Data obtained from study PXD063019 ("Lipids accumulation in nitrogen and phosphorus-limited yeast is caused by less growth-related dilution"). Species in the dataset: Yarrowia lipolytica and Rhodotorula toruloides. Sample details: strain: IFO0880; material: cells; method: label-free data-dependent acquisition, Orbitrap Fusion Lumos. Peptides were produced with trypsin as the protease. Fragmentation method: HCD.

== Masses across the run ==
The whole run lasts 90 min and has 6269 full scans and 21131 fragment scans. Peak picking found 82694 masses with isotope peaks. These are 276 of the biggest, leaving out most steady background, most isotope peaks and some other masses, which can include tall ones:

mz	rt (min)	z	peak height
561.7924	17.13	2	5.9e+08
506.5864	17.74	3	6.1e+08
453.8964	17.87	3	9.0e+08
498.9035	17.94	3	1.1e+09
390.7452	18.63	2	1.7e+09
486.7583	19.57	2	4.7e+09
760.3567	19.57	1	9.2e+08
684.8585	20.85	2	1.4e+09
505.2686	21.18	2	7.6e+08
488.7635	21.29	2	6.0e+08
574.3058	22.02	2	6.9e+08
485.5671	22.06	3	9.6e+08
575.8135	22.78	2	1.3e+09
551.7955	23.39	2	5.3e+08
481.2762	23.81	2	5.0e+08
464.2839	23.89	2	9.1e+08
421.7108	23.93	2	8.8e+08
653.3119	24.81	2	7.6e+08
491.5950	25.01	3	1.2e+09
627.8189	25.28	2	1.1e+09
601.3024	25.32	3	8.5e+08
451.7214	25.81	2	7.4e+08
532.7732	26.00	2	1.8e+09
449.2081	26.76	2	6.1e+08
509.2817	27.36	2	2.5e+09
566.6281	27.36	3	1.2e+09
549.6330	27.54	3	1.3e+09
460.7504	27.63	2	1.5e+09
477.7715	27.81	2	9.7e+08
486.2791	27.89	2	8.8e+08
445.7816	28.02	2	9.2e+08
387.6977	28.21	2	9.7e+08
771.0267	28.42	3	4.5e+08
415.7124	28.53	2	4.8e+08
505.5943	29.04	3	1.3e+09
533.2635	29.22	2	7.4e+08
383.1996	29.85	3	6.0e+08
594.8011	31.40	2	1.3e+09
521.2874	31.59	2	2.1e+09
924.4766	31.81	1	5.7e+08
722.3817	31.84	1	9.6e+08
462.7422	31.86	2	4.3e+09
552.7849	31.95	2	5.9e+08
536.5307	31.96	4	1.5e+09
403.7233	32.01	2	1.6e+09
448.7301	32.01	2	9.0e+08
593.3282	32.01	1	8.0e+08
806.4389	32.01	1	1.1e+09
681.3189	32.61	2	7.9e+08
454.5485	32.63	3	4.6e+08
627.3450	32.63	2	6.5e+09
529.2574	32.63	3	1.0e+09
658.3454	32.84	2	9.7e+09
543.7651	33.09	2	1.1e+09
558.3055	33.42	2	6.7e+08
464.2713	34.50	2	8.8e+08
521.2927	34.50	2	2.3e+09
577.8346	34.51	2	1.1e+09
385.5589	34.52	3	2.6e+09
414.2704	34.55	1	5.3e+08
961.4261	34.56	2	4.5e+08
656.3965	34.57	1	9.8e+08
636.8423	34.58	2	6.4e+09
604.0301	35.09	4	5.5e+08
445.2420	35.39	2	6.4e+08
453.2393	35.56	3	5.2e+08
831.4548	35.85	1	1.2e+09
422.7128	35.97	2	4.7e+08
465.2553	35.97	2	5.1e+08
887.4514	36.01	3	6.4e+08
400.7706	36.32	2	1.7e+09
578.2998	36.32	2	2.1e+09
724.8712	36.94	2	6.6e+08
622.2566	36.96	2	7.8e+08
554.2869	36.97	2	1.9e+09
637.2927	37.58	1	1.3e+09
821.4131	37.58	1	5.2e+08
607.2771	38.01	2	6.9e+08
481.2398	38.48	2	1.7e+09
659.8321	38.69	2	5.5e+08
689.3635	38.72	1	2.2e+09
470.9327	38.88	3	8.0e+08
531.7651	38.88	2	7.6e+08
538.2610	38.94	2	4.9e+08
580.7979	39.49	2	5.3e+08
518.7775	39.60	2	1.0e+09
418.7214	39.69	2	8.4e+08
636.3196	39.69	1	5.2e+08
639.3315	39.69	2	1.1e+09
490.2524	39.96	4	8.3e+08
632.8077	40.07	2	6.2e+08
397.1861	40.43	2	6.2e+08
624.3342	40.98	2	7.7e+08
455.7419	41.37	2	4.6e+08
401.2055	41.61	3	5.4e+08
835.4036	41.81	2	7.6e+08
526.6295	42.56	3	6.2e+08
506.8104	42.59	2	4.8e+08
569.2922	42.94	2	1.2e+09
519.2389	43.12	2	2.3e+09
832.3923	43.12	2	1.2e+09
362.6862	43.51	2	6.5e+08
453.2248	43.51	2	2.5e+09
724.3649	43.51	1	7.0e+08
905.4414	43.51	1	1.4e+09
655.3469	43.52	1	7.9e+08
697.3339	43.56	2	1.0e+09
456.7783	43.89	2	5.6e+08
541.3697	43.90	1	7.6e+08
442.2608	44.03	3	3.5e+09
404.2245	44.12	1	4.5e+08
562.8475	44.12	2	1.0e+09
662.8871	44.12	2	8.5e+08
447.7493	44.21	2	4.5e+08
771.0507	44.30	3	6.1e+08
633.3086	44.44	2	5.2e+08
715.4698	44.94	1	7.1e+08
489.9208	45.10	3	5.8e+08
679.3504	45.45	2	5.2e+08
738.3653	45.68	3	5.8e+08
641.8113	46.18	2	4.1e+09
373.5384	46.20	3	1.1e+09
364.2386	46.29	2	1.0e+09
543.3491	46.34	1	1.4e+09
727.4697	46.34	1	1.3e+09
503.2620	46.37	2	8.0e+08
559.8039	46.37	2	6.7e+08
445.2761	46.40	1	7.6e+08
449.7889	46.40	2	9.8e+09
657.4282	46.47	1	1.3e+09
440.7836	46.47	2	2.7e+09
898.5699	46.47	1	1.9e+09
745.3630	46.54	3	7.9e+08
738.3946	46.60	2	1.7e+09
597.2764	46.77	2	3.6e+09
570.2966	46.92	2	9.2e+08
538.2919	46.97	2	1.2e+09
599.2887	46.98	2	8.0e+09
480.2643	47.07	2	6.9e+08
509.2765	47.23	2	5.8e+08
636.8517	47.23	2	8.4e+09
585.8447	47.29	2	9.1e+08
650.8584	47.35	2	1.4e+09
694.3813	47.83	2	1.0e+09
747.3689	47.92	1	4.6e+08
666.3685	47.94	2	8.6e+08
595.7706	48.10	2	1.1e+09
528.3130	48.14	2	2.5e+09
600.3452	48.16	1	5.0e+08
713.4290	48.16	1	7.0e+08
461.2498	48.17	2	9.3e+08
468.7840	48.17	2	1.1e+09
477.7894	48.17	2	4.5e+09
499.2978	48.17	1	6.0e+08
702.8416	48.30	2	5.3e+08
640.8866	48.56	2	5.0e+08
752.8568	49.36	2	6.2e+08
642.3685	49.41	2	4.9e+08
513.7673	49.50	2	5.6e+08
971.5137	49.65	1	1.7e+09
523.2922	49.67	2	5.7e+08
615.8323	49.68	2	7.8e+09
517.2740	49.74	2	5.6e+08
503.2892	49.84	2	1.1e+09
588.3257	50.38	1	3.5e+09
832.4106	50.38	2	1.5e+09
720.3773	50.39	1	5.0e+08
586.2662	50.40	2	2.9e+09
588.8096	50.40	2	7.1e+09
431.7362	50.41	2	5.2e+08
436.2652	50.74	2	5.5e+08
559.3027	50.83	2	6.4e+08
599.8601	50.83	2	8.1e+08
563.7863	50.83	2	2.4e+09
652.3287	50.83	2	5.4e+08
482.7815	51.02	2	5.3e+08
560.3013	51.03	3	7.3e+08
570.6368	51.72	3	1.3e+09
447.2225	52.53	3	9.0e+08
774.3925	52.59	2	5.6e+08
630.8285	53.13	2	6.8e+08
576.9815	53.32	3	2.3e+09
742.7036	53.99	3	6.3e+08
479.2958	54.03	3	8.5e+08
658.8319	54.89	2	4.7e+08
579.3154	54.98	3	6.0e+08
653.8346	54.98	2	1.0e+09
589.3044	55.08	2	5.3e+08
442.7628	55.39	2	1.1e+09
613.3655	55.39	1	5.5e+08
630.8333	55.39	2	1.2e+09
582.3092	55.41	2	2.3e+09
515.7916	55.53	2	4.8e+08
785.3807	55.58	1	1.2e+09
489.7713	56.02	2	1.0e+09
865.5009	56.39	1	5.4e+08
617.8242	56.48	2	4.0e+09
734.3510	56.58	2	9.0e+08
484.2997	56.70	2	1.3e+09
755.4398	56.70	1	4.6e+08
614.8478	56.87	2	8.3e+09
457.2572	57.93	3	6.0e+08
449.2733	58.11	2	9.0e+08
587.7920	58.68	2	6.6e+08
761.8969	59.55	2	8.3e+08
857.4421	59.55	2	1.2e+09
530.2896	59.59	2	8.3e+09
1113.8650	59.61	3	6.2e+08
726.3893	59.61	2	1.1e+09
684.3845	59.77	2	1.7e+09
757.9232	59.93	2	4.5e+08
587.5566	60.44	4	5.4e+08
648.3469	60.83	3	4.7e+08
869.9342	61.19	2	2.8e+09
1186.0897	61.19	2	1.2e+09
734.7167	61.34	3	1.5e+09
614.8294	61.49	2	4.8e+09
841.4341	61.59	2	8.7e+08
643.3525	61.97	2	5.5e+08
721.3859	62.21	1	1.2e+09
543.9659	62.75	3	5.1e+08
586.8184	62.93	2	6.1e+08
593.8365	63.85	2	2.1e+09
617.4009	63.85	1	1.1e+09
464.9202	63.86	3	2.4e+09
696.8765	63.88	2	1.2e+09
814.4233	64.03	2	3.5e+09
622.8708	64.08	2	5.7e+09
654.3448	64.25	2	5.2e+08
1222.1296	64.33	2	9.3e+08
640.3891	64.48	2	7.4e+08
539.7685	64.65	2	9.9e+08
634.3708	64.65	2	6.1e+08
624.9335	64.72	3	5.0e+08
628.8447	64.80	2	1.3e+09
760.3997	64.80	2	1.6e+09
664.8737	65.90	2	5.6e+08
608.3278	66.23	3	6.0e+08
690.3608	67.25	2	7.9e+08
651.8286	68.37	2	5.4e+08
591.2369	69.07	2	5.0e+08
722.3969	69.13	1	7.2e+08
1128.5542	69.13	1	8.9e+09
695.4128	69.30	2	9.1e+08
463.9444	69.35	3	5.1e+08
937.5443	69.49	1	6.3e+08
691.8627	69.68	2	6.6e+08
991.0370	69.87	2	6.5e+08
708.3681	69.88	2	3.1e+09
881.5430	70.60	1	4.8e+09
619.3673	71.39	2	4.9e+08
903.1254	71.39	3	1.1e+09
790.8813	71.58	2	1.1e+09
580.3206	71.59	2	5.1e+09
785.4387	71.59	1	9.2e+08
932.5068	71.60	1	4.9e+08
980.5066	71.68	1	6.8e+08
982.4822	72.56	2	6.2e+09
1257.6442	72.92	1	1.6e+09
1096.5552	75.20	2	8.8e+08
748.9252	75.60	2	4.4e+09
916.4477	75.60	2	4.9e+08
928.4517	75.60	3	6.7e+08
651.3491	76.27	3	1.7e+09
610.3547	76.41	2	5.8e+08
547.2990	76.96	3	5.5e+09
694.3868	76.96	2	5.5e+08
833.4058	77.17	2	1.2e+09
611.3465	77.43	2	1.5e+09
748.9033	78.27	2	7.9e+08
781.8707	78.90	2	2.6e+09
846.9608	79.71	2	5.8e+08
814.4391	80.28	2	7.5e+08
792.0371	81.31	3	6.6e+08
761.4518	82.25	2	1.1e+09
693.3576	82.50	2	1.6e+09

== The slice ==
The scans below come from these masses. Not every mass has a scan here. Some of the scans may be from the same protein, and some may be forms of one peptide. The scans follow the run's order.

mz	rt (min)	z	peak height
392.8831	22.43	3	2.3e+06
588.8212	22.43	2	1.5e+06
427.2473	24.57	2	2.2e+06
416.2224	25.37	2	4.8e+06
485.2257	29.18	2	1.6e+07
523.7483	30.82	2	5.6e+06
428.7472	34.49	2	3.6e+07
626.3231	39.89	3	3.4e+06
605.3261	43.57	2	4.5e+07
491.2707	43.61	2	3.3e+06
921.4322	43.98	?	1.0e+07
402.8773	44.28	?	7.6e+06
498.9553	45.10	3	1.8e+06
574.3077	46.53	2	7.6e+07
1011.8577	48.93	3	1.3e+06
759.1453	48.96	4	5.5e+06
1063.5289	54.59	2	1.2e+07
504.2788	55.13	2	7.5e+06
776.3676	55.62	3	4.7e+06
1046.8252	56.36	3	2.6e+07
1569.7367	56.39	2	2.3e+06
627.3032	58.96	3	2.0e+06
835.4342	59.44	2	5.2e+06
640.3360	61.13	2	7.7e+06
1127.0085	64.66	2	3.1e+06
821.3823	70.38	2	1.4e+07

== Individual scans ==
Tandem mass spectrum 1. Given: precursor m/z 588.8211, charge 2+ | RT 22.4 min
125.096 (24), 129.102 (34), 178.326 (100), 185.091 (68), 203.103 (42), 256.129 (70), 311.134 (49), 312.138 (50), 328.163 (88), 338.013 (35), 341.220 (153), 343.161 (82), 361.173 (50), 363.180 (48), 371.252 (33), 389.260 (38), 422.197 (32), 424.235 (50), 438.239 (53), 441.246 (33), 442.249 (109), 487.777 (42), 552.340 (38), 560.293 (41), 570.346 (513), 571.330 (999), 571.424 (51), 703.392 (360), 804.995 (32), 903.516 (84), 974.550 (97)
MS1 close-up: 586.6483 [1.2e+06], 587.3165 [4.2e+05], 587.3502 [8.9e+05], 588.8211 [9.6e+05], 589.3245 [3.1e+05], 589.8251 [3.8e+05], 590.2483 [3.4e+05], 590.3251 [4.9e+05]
Peak assignments: y3 = 341.220, y6 = 703.392, y8 = 903.516, y9 = 974.550, y9++ = 487.777, b2 = 203.103, b4 = 361.173, y1-H2O = 129.102, b2-H2O = 185.091, b3-H2O = 256.129, b4-H2O = 343.161, internal-PQH = 363.180
Likeliest peptide: TTASIPQHPPK
Reliability: near certain

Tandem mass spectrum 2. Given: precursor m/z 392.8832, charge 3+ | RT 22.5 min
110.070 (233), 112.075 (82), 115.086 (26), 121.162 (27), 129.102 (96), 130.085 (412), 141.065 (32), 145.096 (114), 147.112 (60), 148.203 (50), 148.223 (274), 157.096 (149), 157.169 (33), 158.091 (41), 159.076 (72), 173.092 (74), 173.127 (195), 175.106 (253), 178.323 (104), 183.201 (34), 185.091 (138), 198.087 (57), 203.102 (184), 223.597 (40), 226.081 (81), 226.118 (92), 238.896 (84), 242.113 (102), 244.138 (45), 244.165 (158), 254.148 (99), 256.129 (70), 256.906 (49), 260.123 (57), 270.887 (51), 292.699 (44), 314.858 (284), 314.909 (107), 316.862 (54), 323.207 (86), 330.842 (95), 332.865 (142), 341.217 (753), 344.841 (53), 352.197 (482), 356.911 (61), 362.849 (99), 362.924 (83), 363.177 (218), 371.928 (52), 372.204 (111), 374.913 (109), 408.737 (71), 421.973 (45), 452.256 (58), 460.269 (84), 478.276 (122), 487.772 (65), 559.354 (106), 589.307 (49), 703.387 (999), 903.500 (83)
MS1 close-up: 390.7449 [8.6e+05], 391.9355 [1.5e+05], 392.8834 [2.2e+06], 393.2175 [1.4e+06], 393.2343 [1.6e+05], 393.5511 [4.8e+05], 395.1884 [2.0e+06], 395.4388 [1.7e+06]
Same neutral mass as scan 1, at another charge and at about the same time. Shared peaks include that scan's b2, y3, y6, y8 and y9++.
Peak assignments: y1 = 147.112, y2 = 244.165, y3 = 341.217, y4 = 478.276, y6 = 703.387, y6++ = 352.197, y7++ = 408.737, y8 = 903.500, y8++ = 452.256, y9++ = 487.772, b2 = 203.102, y1-H2O = 129.102, y1-NH3 = 130.085, y3-H2O = 323.207, y5-NH3 = 589.307, b2-H2O = 185.091, b3-H2O = 256.129, a2 = 175.106, internal-AS-H2O = 141.065, internal-TA-CO = 145.096, internal-AS = 159.076, internal-TA = 173.092, internal-PQ = 226.118, internal-TAS-H2O = 242.113, internal-TAS = 260.123, internal-PQH = 363.177, immonium H = 110.070
Likeliest peptide: TTASIPQHPPK
Reliability: near certain

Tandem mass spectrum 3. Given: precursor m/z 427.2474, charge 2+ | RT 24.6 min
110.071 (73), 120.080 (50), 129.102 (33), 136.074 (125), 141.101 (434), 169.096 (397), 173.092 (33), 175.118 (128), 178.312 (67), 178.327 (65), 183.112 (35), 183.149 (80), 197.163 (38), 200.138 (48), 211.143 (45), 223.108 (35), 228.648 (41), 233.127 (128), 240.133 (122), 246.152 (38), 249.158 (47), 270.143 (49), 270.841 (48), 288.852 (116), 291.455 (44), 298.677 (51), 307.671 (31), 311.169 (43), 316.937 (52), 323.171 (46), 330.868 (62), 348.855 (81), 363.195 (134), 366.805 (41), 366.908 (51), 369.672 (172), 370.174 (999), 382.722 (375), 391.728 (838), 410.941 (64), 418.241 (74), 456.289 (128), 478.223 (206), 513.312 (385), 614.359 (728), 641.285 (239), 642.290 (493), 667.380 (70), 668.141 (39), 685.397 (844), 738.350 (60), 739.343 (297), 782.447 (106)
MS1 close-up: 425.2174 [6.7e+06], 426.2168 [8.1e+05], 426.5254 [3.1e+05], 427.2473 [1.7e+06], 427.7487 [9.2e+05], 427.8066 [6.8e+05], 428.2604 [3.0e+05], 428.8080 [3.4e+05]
Peak assignments: y1 = 175.118, y2 = 246.152, y4 = 456.289, y4++ = 228.648, y5 = 513.312, y6 = 614.359, y7 = 685.397, y8 = 782.447, y8++ = 391.728, b2 = 169.096, b3 = 240.133, y6-H2O++ = 298.677, y7-H2O = 667.380, y8-H2O++ = 382.722, b4-H2O = 323.171, a2 = 141.101, parent-H2O++ = 418.241, internal-AT = 173.092, internal-PL-CO = 183.149, internal-PL = 211.143, internal-PAT = 270.143
Likeliest peptide: APATGPLAR
Reliability: near certain

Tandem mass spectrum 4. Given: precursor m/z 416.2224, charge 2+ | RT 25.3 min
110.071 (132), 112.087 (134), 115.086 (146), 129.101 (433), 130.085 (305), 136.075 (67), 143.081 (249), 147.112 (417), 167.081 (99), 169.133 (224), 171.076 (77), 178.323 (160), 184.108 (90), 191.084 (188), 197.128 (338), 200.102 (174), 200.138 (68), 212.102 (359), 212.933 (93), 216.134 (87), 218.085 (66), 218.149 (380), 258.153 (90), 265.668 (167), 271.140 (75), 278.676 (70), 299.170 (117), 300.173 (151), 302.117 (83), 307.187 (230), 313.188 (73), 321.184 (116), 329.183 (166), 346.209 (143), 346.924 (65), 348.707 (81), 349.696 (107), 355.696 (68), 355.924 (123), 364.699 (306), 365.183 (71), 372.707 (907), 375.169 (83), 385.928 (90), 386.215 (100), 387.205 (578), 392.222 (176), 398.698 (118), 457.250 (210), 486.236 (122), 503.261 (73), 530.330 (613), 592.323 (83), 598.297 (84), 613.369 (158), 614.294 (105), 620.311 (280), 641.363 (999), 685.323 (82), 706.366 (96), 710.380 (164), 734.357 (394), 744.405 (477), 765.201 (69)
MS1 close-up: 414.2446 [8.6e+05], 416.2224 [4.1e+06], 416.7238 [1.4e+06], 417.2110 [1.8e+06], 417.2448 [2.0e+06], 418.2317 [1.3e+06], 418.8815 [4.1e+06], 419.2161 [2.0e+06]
Peak assignments: y1 = 147.112, y2 = 218.149, y3 = 346.209, y5 = 530.330, y5++ = 265.668, y6 = 613.369, y6++ = 307.187, y7 = 744.405, y7++ = 372.707, b3 = 302.117, b5 = 486.236, b6 = 614.294, b7 = 685.323, y1-H2O = 129.101, y1-NH3 = 130.085, y2-H2O = 200.138, y3-NH3 = 329.183, a2 = 191.084, internal-AQA = 271.140, internal-LAQ = 313.188
Likeliest peptide: SMT[Dehydrated]LAQAK
Reliability: very likely

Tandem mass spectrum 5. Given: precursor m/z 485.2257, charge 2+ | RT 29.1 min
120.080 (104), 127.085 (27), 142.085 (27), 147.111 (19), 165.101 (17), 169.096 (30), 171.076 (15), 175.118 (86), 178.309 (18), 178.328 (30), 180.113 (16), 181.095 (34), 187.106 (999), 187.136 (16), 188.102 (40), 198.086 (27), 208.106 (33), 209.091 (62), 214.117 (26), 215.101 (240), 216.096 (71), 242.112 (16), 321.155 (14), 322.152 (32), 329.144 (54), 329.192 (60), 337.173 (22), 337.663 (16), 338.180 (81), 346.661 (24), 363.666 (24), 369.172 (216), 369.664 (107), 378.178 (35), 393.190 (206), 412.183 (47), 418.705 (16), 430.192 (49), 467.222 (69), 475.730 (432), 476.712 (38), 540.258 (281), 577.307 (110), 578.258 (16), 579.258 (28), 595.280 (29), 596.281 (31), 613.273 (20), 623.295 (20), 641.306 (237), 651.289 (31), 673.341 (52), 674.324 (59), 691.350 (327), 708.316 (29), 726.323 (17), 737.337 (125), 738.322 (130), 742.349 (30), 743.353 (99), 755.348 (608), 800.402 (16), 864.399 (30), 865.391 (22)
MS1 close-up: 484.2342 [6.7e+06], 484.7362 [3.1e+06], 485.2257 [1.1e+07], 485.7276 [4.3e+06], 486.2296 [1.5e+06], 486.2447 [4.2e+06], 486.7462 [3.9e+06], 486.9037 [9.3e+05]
Peak assignments: y1 = 175.118, y2 = 322.152, y3 = 393.190, y4 = 540.258, y5 = 641.306, y5++ = 321.155, y6 = 755.348, y6++ = 378.178, b2 = 215.101, b3 = 329.144, b4 = 430.192, y3-CH4SO = 329.192, y5-CH4SO = 577.307, y5-H2O = 623.295, y6-CH4SO = 691.350, y6-H2O = 737.337, y6-NH3 = 738.322, y6-H2O++ = 369.172, y6-NH3++ = 369.664, y7-H2O++ = 418.705, b4-H2O = 412.183, a2 = 187.106, parent-NH3++ = 476.712, internal-NT-CO = 188.102, internal-NT-H2O = 198.086, internal-VN = 214.117, internal-NT = 216.096, immonium F = 120.080
Likeliest peptide: DVNTFAM[Oxidation]R
Reliability: near certain

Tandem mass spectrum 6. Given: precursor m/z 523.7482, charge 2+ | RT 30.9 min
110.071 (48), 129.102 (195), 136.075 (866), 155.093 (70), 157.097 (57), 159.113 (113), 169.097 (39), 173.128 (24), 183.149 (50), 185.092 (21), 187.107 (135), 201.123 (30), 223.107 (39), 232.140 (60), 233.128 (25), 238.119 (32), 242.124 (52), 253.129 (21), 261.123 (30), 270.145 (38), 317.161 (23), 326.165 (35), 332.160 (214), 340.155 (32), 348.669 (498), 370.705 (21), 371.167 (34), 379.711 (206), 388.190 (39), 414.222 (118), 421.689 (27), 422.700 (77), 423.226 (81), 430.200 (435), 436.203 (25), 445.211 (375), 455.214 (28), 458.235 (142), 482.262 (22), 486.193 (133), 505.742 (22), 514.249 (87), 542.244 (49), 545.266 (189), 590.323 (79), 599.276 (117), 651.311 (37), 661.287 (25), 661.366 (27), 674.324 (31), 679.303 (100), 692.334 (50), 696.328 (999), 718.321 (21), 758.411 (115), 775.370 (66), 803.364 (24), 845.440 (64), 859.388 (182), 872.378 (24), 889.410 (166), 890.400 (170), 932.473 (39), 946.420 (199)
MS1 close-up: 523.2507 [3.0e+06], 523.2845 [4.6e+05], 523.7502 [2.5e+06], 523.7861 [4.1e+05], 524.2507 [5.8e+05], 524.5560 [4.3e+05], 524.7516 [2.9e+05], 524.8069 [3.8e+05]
Peak assignments: y2 = 232.140, y4 = 458.235, y5 = 545.266, y6 = 692.334, y8 = 890.400, b2 = 157.097, b9 = 872.378, y6-H2O = 674.324, y7-H2O = 775.370, y7-H2O++ = 388.190, a2 = 129.102
Likeliest peptide: GVN[Ammonia-loss]TFSPEGR
Reliability: toss-up

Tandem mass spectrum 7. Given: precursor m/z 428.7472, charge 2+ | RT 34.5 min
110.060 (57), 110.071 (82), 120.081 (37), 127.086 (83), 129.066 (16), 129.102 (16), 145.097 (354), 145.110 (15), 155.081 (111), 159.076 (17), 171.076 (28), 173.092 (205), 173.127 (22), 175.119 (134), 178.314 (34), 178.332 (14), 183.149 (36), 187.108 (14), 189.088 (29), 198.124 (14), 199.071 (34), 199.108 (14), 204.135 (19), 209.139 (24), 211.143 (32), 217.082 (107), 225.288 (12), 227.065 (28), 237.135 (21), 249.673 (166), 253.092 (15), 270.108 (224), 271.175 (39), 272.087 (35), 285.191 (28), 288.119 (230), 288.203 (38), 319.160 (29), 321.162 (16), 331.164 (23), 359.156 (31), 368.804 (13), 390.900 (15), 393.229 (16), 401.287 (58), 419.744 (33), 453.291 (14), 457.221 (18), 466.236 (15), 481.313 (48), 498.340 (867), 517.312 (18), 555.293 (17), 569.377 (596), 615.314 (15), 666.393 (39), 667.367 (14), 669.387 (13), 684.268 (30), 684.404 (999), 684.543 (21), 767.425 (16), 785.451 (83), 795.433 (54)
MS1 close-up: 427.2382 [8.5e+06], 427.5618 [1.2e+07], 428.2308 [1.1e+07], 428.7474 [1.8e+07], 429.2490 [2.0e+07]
Peak assignments: y1 = 175.119, y2 = 288.203, y3 = 401.287, y4 = 498.340, y4++ = 249.673, y5 = 569.377, y5++ = 285.191, y6 = 684.404, y7 = 785.451, y7++ = 393.229, b2 = 173.092, b3 = 288.119, b4 = 359.156, y2-NH3 = 271.175, y4-NH3 = 481.313, y6-H2O = 666.393, b2-H2O = 155.081, b3-H2O = 270.108, a2 = 145.097, a4 = 331.164, parent-H2O++ = 419.744, internal-PI-CO = 183.149, internal-TD-CO = 189.088, internal-TD-H2O = 199.071, internal-PI = 211.143, internal-TD = 217.082
Likeliest peptide: ATDAPILR
Reliability: near certain

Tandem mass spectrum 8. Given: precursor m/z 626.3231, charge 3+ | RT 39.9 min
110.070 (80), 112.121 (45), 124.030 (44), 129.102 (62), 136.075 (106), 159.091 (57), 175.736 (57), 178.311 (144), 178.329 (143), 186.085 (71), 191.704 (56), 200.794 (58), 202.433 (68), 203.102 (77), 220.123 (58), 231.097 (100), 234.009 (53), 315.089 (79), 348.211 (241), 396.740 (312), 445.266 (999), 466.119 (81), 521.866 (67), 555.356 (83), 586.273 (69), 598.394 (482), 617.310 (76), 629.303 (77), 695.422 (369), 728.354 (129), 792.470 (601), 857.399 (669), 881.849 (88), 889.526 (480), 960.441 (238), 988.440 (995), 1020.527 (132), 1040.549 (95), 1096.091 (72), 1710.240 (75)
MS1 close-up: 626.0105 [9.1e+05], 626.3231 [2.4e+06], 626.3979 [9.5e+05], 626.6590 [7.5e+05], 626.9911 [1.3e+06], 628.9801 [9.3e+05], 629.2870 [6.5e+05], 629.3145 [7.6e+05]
Peak assignments: y6 = 695.422, y6++ = 348.211, y7 = 792.470, y7++ = 396.740, y8 = 889.526, y8++ = 445.266, b6 = 728.354, b7 = 857.399, b8 = 988.440, a8 = 960.441
Likeliest peptide: EREVDVEMPPPPKPTR
Reliability: very likely

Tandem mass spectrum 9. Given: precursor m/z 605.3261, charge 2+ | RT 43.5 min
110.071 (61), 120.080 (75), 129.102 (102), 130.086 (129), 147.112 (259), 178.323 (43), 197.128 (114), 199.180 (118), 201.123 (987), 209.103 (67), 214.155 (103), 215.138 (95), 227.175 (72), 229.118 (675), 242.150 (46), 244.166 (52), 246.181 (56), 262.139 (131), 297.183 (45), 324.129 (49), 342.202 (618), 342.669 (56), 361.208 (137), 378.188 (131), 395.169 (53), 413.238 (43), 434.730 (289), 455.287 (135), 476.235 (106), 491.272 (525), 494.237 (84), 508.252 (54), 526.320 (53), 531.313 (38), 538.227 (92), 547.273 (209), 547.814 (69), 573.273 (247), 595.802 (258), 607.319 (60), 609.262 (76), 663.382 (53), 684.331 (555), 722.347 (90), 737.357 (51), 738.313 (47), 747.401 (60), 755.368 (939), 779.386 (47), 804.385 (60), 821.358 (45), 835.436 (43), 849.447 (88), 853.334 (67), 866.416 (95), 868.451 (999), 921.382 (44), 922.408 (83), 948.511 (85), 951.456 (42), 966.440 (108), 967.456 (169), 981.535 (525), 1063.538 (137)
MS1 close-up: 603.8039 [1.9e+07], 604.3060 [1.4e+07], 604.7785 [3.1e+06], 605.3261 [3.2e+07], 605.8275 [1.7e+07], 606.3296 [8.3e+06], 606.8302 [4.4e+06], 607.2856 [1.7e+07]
Peak assignments: y1 = 147.112, y2 = 262.139, y3 = 361.208, y4 = 476.235, y5 = 547.273, y6 = 684.331, y6++ = 342.669, y7 = 755.368, y7++ = 378.188, y8 = 868.451, y8++ = 434.730, y9 = 981.535, y9++ = 491.272, y10++ = 547.814, b2 = 229.118, b3 = 342.202, b4 = 455.287, b5 = 526.320, b6 = 663.382, b8 = 849.447, b9 = 948.511, b10 = 1063.538, y1-H2O = 129.102, y1-NH3 = 130.086, y7-H2O = 737.357, a2 = 201.123, internal-II-CO = 199.180, internal-AH = 209.103, internal-II = 227.175, internal-HAD = 324.129, internal-AHAD = 395.169, immonium H = 110.071
Likeliest peptide: DIIIAHADVDK
Reliability: near certain

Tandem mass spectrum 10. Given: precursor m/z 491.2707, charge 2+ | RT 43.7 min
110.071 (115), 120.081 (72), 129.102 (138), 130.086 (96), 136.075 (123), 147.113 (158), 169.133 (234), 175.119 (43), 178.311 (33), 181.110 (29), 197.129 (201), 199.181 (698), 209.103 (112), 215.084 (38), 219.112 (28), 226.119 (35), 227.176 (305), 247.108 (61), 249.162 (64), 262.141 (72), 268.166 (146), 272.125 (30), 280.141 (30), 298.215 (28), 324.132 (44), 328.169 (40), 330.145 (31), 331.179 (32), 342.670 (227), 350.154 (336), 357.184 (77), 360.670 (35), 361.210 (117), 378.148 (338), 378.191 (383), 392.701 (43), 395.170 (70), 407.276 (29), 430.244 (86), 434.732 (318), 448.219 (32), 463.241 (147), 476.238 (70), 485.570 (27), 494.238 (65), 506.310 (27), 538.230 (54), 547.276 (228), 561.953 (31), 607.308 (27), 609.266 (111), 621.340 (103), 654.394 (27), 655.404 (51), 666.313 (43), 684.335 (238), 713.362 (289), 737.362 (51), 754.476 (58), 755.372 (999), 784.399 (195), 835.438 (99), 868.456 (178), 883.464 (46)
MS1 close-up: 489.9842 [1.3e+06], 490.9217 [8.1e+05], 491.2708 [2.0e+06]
Relative to scan 9, this peptide measures about 228.11 Da lighter. Shared peaks include scan 9's y4, y5, y6, y6++, y7, y7++, y8 and y8++. Shifted by that mass: that scan's b4 to 227.176 (b2 here), b5 to 298.215 (b3 here), b8 to 621.340 (b6 here), b10 to 835.438 (b8 here).
Peak assignments: y1 = 147.113, y2 = 262.141, y3 = 361.210, y4 = 476.238, y5 = 547.276, y6 = 684.335, y6++ = 342.670, y7 = 755.372, y7++ = 378.191, y8 = 868.456, y8++ = 434.732, b2 = 227.176, b3 = 298.215, b5 = 506.310, b6 = 621.340, b8 = 835.438, y1-H2O = 129.102, y1-NH3 = 130.086, y7-H2O = 737.362, a2 = 199.181, internal-AH-CO = 181.110, internal-AH = 209.103, internal-AHA = 280.141, internal-HAD = 324.132, internal-AHAD = 395.170, immonium H = 110.071
Likeliest peptide: IIAHADVDK
Reliability: near certain

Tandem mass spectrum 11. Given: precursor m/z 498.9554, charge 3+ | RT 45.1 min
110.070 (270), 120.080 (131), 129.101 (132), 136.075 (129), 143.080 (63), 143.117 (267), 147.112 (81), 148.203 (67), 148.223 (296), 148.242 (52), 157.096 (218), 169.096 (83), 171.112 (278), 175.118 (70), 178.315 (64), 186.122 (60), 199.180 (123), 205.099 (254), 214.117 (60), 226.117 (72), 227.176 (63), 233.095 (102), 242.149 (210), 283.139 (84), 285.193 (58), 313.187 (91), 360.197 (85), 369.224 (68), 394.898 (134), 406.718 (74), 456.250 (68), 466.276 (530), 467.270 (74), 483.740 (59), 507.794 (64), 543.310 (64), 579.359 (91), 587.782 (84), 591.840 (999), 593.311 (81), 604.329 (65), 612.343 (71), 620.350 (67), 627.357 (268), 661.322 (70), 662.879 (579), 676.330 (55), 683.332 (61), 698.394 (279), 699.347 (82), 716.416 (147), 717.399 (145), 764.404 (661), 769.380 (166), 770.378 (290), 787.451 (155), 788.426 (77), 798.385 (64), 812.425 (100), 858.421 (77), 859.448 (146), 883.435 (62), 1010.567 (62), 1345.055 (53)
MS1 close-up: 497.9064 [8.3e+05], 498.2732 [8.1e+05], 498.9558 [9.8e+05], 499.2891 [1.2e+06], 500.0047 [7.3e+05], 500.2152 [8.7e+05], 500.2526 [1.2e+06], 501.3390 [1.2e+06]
Peak assignments: y1 = 175.118, y3 = 369.224, y4 = 466.276, y5 = 579.359, y6 = 716.416, y7 = 787.451, y9++ = 507.794, y10++ = 543.310, y11++ = 591.840, y12++ = 627.357, y13++ = 662.879, y14++ = 698.394, b2 = 171.112, b3 = 242.149, b4 = 313.187, b13++ = 612.343, a2 = 143.117, a4 = 285.193, internal-AA = 143.080, internal-AP = 169.096, internal-AAA = 214.117, internal-PAN = 283.139, immonium H = 110.070
Likeliest peptide: VAAAPANIAHLPPPR
Reliability: near certain

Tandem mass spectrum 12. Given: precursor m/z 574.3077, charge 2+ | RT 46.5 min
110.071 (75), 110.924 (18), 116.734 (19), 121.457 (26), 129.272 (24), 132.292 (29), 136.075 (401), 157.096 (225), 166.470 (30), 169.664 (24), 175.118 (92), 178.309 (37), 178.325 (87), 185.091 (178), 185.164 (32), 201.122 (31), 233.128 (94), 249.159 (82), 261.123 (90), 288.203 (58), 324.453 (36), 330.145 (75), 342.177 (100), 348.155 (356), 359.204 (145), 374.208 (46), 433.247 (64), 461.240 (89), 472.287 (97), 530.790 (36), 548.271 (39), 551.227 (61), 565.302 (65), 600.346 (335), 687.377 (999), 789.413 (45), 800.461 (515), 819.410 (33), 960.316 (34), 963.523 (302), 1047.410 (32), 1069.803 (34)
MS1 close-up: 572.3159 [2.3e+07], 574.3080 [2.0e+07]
Peak assignments: y1 = 175.118, y3 = 359.204, y4 = 472.287, y6 = 600.346, y7 = 687.377, y8 = 800.461, y9 = 963.523, y10++ = 530.790, b2 = 185.091, b3 = 348.155, b4 = 461.240, b5 = 548.271, b8 = 789.413, y3-NH3 = 342.177, b3-H2O = 330.145, a2 = 157.096, a4 = 433.247, parent-H2O++ = 565.302, internal-LS = 201.122, internal-PY-CO = 233.128, internal-PY = 261.123, internal-PYL = 374.208, immonium Y = 136.075
Likeliest peptide: SPYLSGALPSR
Reliability: near certain

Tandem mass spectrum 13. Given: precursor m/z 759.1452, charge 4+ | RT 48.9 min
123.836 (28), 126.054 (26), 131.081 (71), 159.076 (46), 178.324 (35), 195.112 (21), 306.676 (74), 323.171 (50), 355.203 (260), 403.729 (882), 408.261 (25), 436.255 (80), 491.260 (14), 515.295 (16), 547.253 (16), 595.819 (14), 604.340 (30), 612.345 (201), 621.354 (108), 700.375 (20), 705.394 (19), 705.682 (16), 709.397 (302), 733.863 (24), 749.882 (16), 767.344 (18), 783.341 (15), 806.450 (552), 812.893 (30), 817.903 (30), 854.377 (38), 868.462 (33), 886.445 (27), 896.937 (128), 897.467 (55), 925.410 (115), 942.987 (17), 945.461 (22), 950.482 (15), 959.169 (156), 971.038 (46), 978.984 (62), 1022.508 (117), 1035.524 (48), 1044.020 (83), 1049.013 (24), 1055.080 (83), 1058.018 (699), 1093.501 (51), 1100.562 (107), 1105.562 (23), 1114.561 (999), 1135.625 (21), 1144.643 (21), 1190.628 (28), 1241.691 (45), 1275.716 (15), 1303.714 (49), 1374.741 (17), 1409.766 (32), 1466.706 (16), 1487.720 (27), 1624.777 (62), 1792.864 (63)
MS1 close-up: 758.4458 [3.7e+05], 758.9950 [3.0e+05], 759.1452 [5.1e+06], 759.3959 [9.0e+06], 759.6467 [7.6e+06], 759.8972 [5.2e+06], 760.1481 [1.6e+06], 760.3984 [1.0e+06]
Peak assignments: y5 = 515.295, y6 = 612.345, y6++ = 306.676, y7 = 709.397, y7++ = 355.203, y8 = 806.450, y8++ = 403.729, y12 = 1144.643, y13 = 1241.691, y13++ = 621.354, y15++ = 705.394, y20++ = 971.038, y22++ = 1055.080, y28+++ = 868.462, y29+++ = 897.467, y32+++ = 959.169, b2 = 159.076, b10 = 783.341, b11 = 854.377, b12 = 925.410, b14 = 1093.501, b14++ = 547.253, b18 = 1487.720, b19 = 1624.777, b19++ = 812.893, b21 = 1792.864, b21++ = 896.937, b22++ = 945.461, b24++ = 1022.508, b25++ = 1058.018, b25+++ = 705.682, b26++ = 1114.561, b25-H2O++ = 1049.013, b26-H2O++ = 1105.562, a2 = 131.081, internal-PP = 195.112, internal-APPG = 323.171, internal-PPGAL = 436.255, internal-PAPPGA = 491.260
Likeliest peptide: SAGGASGSAHAAPAPSPLHPAPPGALPPPATAPR
Reliability: near certain

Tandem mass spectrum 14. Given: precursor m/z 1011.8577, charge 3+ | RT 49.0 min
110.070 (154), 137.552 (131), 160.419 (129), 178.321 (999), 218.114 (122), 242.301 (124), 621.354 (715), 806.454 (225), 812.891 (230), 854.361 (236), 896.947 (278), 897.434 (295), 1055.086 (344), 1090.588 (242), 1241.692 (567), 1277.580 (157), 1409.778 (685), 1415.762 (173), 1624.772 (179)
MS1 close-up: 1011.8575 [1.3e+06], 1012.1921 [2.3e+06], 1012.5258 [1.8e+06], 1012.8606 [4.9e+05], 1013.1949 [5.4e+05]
The same neutral mass as scan 13, in a different charge state and at about the same time. The peaks in common include that scan's b11, b19, b19++, b21++, y8, y13, y13++ and y22++.
Peak assignments: y8 = 806.454, y13 = 1241.692, y13++ = 621.354, y15 = 1409.778, y22++ = 1055.086, y23++ = 1090.588, b11 = 854.361, b16 = 1277.580, b19 = 1624.772, b19++ = 812.891, b21++ = 896.947, immonium H = 110.070
Likeliest peptide: SAGGASGSAHAAPAPSPLHPAPPGALPPPATAPR
Reliability: toss-up

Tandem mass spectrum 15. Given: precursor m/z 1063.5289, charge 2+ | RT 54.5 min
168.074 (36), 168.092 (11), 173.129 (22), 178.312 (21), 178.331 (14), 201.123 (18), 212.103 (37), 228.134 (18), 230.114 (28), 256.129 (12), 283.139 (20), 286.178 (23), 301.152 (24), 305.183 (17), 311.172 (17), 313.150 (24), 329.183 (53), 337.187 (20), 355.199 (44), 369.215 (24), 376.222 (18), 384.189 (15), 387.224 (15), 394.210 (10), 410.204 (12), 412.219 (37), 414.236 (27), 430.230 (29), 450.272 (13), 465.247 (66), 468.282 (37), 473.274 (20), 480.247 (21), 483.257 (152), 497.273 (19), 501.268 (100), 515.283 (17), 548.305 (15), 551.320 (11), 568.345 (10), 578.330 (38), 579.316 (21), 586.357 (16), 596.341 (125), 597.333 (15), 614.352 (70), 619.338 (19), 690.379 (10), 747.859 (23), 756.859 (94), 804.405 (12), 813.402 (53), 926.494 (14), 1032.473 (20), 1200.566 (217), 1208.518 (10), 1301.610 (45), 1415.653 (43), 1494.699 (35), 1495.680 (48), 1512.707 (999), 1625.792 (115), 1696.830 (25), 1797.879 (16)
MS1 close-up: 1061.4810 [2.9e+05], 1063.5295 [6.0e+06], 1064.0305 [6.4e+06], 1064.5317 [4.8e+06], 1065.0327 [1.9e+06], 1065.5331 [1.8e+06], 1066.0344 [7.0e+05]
Peak assignments: y3 = 305.183, y4 = 376.222, y6 = 548.305, y7 = 619.338, y8 = 690.379, y10 = 1032.473, y12 = 1200.566, y13 = 1301.610, y14 = 1415.653, y15 = 1512.707, y15++ = 756.859, y16 = 1625.792, y16++ = 813.402, y17 = 1696.830, y18 = 1797.879, b2 = 201.123, b3 = 329.183, b4 = 430.230, b5 = 501.268, b6 = 614.352, b9 = 926.494, y15-H2O = 1494.699, y15-NH3 = 1495.680, y15-H2O++ = 747.859, y16-H2O++ = 804.405, b3-H2O = 311.172, b4-H2O = 412.219, b5-H2O = 483.257, b6-H2O = 596.341, b6-NH3 = 597.333, a2 = 173.129, a5 = 473.274, a6 = 586.357, internal-PN = 212.103, internal-VQ = 228.134, internal-QT = 230.114, internal-QTA-H2O = 283.139, internal-TAL = 286.178, internal-QTA = 301.152, internal-PNT = 313.150, internal-NTPA = 384.189, internal-PNTP = 410.204, internal-QTAL = 414.236
Likeliest peptide: TVQTALPNTPAC[Nethylmaleimide]NAATAASAK
Reliability: near certain

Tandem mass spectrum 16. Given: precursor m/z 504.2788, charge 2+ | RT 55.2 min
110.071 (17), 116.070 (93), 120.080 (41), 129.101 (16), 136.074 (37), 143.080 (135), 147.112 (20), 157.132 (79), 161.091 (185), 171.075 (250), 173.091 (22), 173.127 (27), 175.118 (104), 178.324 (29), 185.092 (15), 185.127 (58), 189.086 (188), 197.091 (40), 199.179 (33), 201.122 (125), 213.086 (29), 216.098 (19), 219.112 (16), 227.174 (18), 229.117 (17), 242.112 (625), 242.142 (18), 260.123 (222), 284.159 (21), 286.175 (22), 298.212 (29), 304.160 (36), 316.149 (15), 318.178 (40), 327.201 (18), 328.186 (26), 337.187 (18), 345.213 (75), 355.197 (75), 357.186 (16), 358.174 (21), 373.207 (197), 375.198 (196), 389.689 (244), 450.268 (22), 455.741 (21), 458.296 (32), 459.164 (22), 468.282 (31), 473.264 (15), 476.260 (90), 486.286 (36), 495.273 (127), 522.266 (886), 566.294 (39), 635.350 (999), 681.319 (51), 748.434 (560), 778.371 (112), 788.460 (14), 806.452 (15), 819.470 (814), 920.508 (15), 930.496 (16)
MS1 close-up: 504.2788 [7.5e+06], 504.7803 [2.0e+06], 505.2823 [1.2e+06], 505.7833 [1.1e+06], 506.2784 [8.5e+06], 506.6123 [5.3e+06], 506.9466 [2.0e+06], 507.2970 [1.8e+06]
Peak assignments: y1 = 175.118, y2 = 304.160, y3 = 375.198, y4 = 522.266, y5 = 635.350, y5++ = 318.178, y6 = 748.434, y7 = 819.470, y8 = 920.508, b2 = 189.086, b3 = 260.123, b4 = 373.207, b5 = 486.286, y3-H2O = 357.186, y3-NH3 = 358.174, b2-H2O = 171.075, b3-H2O = 242.112, b4-H2O = 355.197, b5-H2O = 468.282, a2 = 161.091, a4 = 345.213, a5 = 458.296, parent-H2O++ = 495.273, internal-AL-CO = 157.132, internal-TA = 173.091, internal-AL = 185.127, internal-LL-CO = 199.179, internal-FA = 219.112, internal-LL = 227.174, internal-TAL = 286.175, internal-ALL = 298.212, immonium F = 120.080
Likeliest peptide: STALLFAER
Reliability: near certain

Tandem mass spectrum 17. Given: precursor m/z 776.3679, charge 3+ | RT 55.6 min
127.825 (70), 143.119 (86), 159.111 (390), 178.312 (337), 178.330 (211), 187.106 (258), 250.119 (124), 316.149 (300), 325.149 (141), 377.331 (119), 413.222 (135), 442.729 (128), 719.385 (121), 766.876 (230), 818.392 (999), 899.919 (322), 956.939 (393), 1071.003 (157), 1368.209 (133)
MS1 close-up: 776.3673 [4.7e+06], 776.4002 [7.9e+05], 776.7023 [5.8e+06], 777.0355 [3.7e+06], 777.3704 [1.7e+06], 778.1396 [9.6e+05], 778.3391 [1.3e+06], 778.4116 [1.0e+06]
Peak assignments: y15++ = 818.392, y16++ = 899.919, y17++ = 956.939, y19++ = 1071.003, b2 = 187.106, b3 = 316.149, a2 = 159.111
Likeliest peptide: SVEVNYPTNFYAAHNISSDAK
Reliability: very likely

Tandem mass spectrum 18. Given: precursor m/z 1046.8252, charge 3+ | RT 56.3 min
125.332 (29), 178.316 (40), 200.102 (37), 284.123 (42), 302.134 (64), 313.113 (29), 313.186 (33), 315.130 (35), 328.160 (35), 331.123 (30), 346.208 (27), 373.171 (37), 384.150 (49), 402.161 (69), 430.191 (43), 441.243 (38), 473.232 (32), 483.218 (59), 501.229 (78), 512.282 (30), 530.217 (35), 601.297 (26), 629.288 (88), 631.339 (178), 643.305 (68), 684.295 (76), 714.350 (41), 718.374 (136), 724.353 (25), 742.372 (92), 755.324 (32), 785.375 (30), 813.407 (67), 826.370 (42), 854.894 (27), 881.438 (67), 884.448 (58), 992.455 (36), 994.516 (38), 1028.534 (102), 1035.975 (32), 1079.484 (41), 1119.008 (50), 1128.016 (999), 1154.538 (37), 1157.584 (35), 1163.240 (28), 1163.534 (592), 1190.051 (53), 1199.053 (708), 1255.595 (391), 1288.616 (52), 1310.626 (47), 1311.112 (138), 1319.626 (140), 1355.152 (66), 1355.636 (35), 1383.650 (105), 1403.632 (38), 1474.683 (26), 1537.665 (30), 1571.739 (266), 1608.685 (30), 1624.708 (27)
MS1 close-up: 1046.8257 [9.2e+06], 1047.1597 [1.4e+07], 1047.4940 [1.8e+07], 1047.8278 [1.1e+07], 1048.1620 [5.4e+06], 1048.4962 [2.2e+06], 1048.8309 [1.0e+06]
Peak assignments: y4 = 346.208, y7 = 631.339, y8 = 718.374, y9 = 881.438, y10 = 994.516, y11 = 1157.584, y12 = 1288.616, y13 = 1403.632, y14 = 1474.683, y15 = 1571.739, y16++ = 854.894, y19++ = 992.455, y20++ = 1035.975, y21++ = 1079.484, y22++ = 1128.016, y23++ = 1163.534, y24++ = 1199.053, y25++ = 1255.595, y26++ = 1319.626, y27++ = 1355.152, y28++ = 1383.650, b3 = 302.134, b4 = 373.171, b5 = 430.191, b6 = 501.229, b7 = 629.288, b8 = 742.372, b9 = 813.407, b10 = 884.448, y22-H2O++ = 1119.008, y23-H2O++ = 1154.538, y24-H2O++ = 1190.051, y26-H2O++ = 1310.626, y26-NH3++ = 1311.112, b3-H2O = 284.123, b6-H2O = 483.218, b8-H2O = 724.353, a6 = 473.232, a7 = 601.297, internal-AQ = 200.102, internal-AQL = 313.186, internal-DAGA = 315.130, internal-AGAQ = 328.160, internal-SDAG = 331.123
Likeliest peptide: VSDAGAQLAAPSSSSTHPADMYLYSPSTGAAK
Reliability: near certain

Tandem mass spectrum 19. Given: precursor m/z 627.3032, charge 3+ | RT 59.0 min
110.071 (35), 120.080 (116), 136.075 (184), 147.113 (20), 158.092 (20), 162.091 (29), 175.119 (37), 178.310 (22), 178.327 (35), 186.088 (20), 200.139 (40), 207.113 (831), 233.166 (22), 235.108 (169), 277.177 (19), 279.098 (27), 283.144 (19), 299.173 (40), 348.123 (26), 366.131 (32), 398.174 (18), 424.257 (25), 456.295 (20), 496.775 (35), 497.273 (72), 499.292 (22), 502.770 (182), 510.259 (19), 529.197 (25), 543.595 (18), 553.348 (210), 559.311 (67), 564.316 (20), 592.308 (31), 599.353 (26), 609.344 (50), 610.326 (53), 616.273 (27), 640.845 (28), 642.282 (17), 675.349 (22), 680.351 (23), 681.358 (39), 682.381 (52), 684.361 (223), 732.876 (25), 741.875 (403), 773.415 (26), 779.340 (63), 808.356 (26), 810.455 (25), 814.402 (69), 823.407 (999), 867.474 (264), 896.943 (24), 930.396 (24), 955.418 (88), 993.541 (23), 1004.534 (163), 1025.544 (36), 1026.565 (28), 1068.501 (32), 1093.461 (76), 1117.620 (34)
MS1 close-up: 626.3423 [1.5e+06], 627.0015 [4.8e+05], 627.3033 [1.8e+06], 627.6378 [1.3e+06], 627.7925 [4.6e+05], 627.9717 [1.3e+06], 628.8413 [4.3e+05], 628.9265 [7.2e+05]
Peak assignments: y1 = 175.119, y4 = 456.295, y5 = 553.348, y5++ = 277.177, y7 = 810.455, y8 = 867.474, y9 = 1004.534, y9++ = 502.770, y10 = 1117.620, y10++ = 559.311, y11++ = 640.845, y12++ = 684.361, y13++ = 741.875, y14++ = 823.407, y15++ = 896.943, b2 = 235.108, b3 = 398.174, y1-NH3 = 158.092, y12-H2O++ = 675.349, y13-H2O++ = 732.876, y14-H2O++ = 814.402, a2 = 207.113, internal-GQ = 186.088, internal-YN[Deamidated] = 279.098, internal-YN[Deamidated]S-H2O = 348.123, internal-YN[Deamidated]S = 366.131, internal-YN[Deamidated]SY = 529.197, immonium H = 110.071, immonium F = 120.080, immonium Y = 136.075
Likeliest peptide: SFYN[Deamidated]SYIHGQEPPLAR
Reliability: near certain

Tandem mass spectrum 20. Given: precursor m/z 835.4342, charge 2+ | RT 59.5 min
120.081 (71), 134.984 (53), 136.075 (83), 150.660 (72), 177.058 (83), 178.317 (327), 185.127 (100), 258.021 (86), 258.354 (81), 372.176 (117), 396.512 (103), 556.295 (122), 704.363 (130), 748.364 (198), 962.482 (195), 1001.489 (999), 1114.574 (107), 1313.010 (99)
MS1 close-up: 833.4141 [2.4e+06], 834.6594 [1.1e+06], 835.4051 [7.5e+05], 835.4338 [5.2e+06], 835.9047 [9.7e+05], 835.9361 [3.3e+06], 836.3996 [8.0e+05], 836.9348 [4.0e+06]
Peak assignments: y7 = 704.363, y10 = 1001.489, y11 = 1114.574, b2 = 185.127, b5 = 556.295, internal-IEE = 372.176
Likeliest peptide: ALIEEIPAEGSQDGLK
Reliability: very likely

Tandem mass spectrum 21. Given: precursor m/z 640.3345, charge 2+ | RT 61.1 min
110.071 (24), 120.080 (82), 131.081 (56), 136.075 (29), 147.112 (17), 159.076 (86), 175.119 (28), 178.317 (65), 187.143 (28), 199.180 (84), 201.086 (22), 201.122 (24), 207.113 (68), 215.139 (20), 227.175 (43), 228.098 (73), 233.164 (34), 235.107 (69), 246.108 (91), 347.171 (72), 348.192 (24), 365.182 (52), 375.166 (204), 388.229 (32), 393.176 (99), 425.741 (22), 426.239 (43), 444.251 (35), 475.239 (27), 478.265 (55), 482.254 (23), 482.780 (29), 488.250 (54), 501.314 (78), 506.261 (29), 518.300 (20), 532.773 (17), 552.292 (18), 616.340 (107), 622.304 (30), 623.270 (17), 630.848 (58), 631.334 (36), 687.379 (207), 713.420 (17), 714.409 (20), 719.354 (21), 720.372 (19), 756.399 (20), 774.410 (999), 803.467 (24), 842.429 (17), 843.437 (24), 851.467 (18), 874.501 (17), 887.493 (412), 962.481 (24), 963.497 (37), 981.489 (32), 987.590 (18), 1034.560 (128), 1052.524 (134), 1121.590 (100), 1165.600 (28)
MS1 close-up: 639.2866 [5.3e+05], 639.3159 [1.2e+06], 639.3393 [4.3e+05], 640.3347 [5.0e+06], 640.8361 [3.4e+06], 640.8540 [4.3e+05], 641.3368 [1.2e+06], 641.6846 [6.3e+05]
Peak assignments: y1 = 175.119, y3 = 388.229, y4 = 501.314, y5 = 616.340, y6 = 687.379, y7 = 774.410, y8 = 887.493, y8++ = 444.251, y9 = 1034.560, y10 = 1121.590, b2 = 159.076, b3 = 246.108, b4 = 393.176, b5 = 506.261, y7-H2O = 756.399, y10-H2O++ = 552.292, b3-H2O = 228.098, b4-H2O = 375.166, b5-H2O = 488.250, a2 = 131.081, a4 = 365.182, a5 = 478.265, parent-H2O++ = 631.334, internal-IS = 201.122, internal-SF-CO = 207.113, internal-SF = 235.107, internal-SFI = 348.192, immonium F = 120.080
Likeliest peptide: SASFISADLNVR
Reliability: near certain

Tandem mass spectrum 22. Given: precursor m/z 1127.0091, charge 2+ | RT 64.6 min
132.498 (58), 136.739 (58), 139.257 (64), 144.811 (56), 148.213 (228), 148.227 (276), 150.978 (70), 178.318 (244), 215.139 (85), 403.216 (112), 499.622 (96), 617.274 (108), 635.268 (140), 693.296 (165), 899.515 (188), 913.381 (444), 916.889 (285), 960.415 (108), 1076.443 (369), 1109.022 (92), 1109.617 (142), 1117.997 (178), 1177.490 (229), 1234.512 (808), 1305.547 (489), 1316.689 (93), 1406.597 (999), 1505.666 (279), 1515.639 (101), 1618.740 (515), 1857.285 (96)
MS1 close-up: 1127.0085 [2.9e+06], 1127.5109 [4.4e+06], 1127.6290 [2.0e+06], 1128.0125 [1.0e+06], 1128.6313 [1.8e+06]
Peak assignments: none made
Likeliest peptide: not identified

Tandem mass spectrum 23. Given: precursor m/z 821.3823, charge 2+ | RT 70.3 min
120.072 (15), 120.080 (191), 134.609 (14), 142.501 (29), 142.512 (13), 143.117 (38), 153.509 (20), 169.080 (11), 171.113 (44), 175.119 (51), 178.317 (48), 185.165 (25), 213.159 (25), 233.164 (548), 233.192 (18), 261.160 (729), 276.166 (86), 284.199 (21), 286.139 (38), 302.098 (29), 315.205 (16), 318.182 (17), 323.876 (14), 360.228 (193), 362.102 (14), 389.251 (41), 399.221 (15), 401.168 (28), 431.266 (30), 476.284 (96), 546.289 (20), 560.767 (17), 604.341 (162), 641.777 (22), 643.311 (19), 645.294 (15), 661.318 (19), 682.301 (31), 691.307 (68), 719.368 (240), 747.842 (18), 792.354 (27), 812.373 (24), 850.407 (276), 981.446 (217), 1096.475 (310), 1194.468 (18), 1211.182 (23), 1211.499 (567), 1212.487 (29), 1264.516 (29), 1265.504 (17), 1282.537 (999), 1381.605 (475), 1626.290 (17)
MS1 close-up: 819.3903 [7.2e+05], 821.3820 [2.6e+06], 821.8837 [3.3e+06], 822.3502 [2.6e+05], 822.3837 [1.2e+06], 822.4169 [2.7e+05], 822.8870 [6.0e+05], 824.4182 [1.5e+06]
Peak assignments: y1 = 175.119, y2 = 276.166, y3 = 389.251, y4 = 476.284, y5 = 604.341, y6 = 719.368, y7 = 850.407, y8 = 981.446, y9 = 1096.475, y10 = 1211.499, y11 = 1282.537, y11++ = 641.777, y12 = 1381.605, y12++ = 691.307, y13++ = 747.842, b2 = 261.160, b3 = 360.228, b4 = 431.266, b5 = 546.289, b6 = 661.318, b7 = 792.354, y10-NH3 = 1194.468, y11-H2O = 1264.516, y11-NH3 = 1265.504, y12-H2O++ = 682.301, b6-H2O = 643.311, a2 = 233.164, parent-H2O++ = 812.373, internal-VA-CO = 143.117, internal-VA = 171.113, internal-LV-CO = 185.165, internal-LV = 213.159, internal-LVA = 284.199, internal-VAD = 286.139, internal-ADD = 302.098, internal-DDM = 362.102, internal-LVAD = 399.221, internal-VADD = 401.168, immonium F = 120.080
Likeliest peptide: FLVADDMMDQSITR
Reliability: near certain

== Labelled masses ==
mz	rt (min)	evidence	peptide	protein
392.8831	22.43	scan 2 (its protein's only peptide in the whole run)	TTASIPQHPPK	Proteophosphoglycan 5 (A0A2T0A719) (rests on one peptide)
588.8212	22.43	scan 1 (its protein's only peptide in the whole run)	TTASIPQHPPK	Proteophosphoglycan 5 (A0A2T0A719) (rests on one peptide)
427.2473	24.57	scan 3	APATGPLAR	FGENESH: predicted gene_1.535 protein (A0A0K3C4U7)
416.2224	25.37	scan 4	SMT[Dehydrated]LAQAK	Proteasome subunit alpha type (A0A061ASZ8)
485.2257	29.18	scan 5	DVNTFAM[Oxidation]R	Nucleolar protein 56 (A0A061ATF1)
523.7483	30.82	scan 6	GVN[Ammonia-loss]TFSPEGR (only a guess)	Proteasome subunit alpha type (A0A061ASZ8), if the peptide is right
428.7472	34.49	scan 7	ATDAPILR	BY PROTMAP: gi|472587362|gb|EMS24861.1| cellular morphogenesis-related protein [Rhodosporidium toruloides NP11] gi|647401291|emb|CDR47422.1| RHTO0S14e03532g1_1 [Rhodosporidium toruloides] (A0A0K3CAP3)
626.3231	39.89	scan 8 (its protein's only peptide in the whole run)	EREVDVEMPPPPKPTR	Afadin-and alpha-actinin-Binding-domain containing protein (A0A2T0AFN2) (rests on one peptide)
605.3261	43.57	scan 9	DIIIAHADVDK	FGENESH: predicted gene_1.535 protein (A0A0K3C4U7)
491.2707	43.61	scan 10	IIAHADVDK	FGENESH: predicted gene_1.535 protein (A0A0K3C4U7)
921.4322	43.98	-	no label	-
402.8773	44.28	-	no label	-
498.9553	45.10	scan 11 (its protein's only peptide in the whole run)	VAAAPANIAHLPPPR	BY PROTMAP: gi|647399992|emb|CDR45043.1| RHTO0S10e04456g1_1 [Rhodosporidium toruloides] (A0A0K3CCG6) (rests on one peptide)
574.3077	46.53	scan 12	SPYLSGALPSR	BY PROTMAP: gi|472587362|gb|EMS24861.1| cellular morphogenesis-related protein [Rhodosporidium toruloides NP11] gi|647401291|emb|CDR47422.1| RHTO0S14e03532g1_1 [Rhodosporidium toruloides] (A0A0K3CAP3)
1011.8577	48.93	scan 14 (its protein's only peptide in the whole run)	SAGGASGSAHAAPAPSPLHPAPPGALPPPATAPR (uncertain)	Succinate dehydrogenase assembly factor 3 (A0A0K3CPS8), if the peptide is right (rests on one peptide)
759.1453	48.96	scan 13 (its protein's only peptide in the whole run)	SAGGASGSAHAAPAPSPLHPAPPGALPPPATAPR	Succinate dehydrogenase assembly factor 3 (A0A0K3CPS8) (rests on one peptide)
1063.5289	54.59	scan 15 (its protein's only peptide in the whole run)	TVQTALPNTPAC[Nethylmaleimide]NAATAASAK	Uncharacterized protein (A0A2S9ZX36) (rests on one peptide)
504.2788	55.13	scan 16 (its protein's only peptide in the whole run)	STALLFAER	4-hydroxybenzoate polyprenyltransferase, mitochondrial (A0A061B7E9) (rests on one peptide)
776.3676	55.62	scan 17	SVEVNYPTNFYAAHNISSDAK	FGENESH: predicted gene_1.535 protein (A0A0K3C4U7)
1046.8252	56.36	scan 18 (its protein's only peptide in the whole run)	VSDAGAQLAAPSSSSTHPADMYLYSPSTGAAK	Proteophosphoglycan 5 (A0A0K3CNU8) (rests on one peptide)
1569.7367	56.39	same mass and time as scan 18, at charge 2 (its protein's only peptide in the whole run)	VSDAGAQLAAPSSSSTHPADMYLYSPSTGAAK	Proteophosphoglycan 5 (A0A0K3CNU8) (rests on one peptide)
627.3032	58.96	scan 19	SFYN[Deamidated]SYIHGQEPPLAR	FGENESH: predicted gene_1.535 protein (A0A0K3C4U7)
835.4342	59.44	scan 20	ALIEEIPAEGSQDGLK	(2E,6E)-farnesyl diphosphate synthase (A0A0K3CBF5)
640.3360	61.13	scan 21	SASFISADLNVR	Proteophosphoglycan ppg4 (A0A2T0A1C1)
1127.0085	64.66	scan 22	no label	-
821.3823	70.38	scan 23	FLVADDMMDQSITR	(2E,6E)-farnesyl diphosphate synthase (A0A0K3CBF5)

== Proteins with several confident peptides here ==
- Scans 3, 9, 10, 17 and 19: 5 peptides of FGENESH: predicted gene_1.535 protein (FGENESH: predicted gene_1.535, A0A0K3C4U7). These scans cover residues 2-10, 86-96, 113-133 and 139-154 of its 261 residues.
- Scans 7 and 12: 2 peptides of BY PROTMAP: gi|472587362|gb|EMS24861.1| cellular morphogenesis-related protein [Rhodosporidium toruloides NP11] gi|647401291|emb|CDR47422.1| RHTO0S14e03532g1_1 [Rhodosporidium toruloides] (FGENESH: predicted gene_2.645, A0A0K3CAP3). These scans cover residues 620-627 and 943-953 of its 1095 residues.
- Scans 20 and 23: 2 peptides of (2E,6E)-farnesyl diphosphate synthase (FGENESH: predicted gene_3.177, A0A0K3CBF5). These scans cover residues 91-104 and 319-334 of its 350 residues.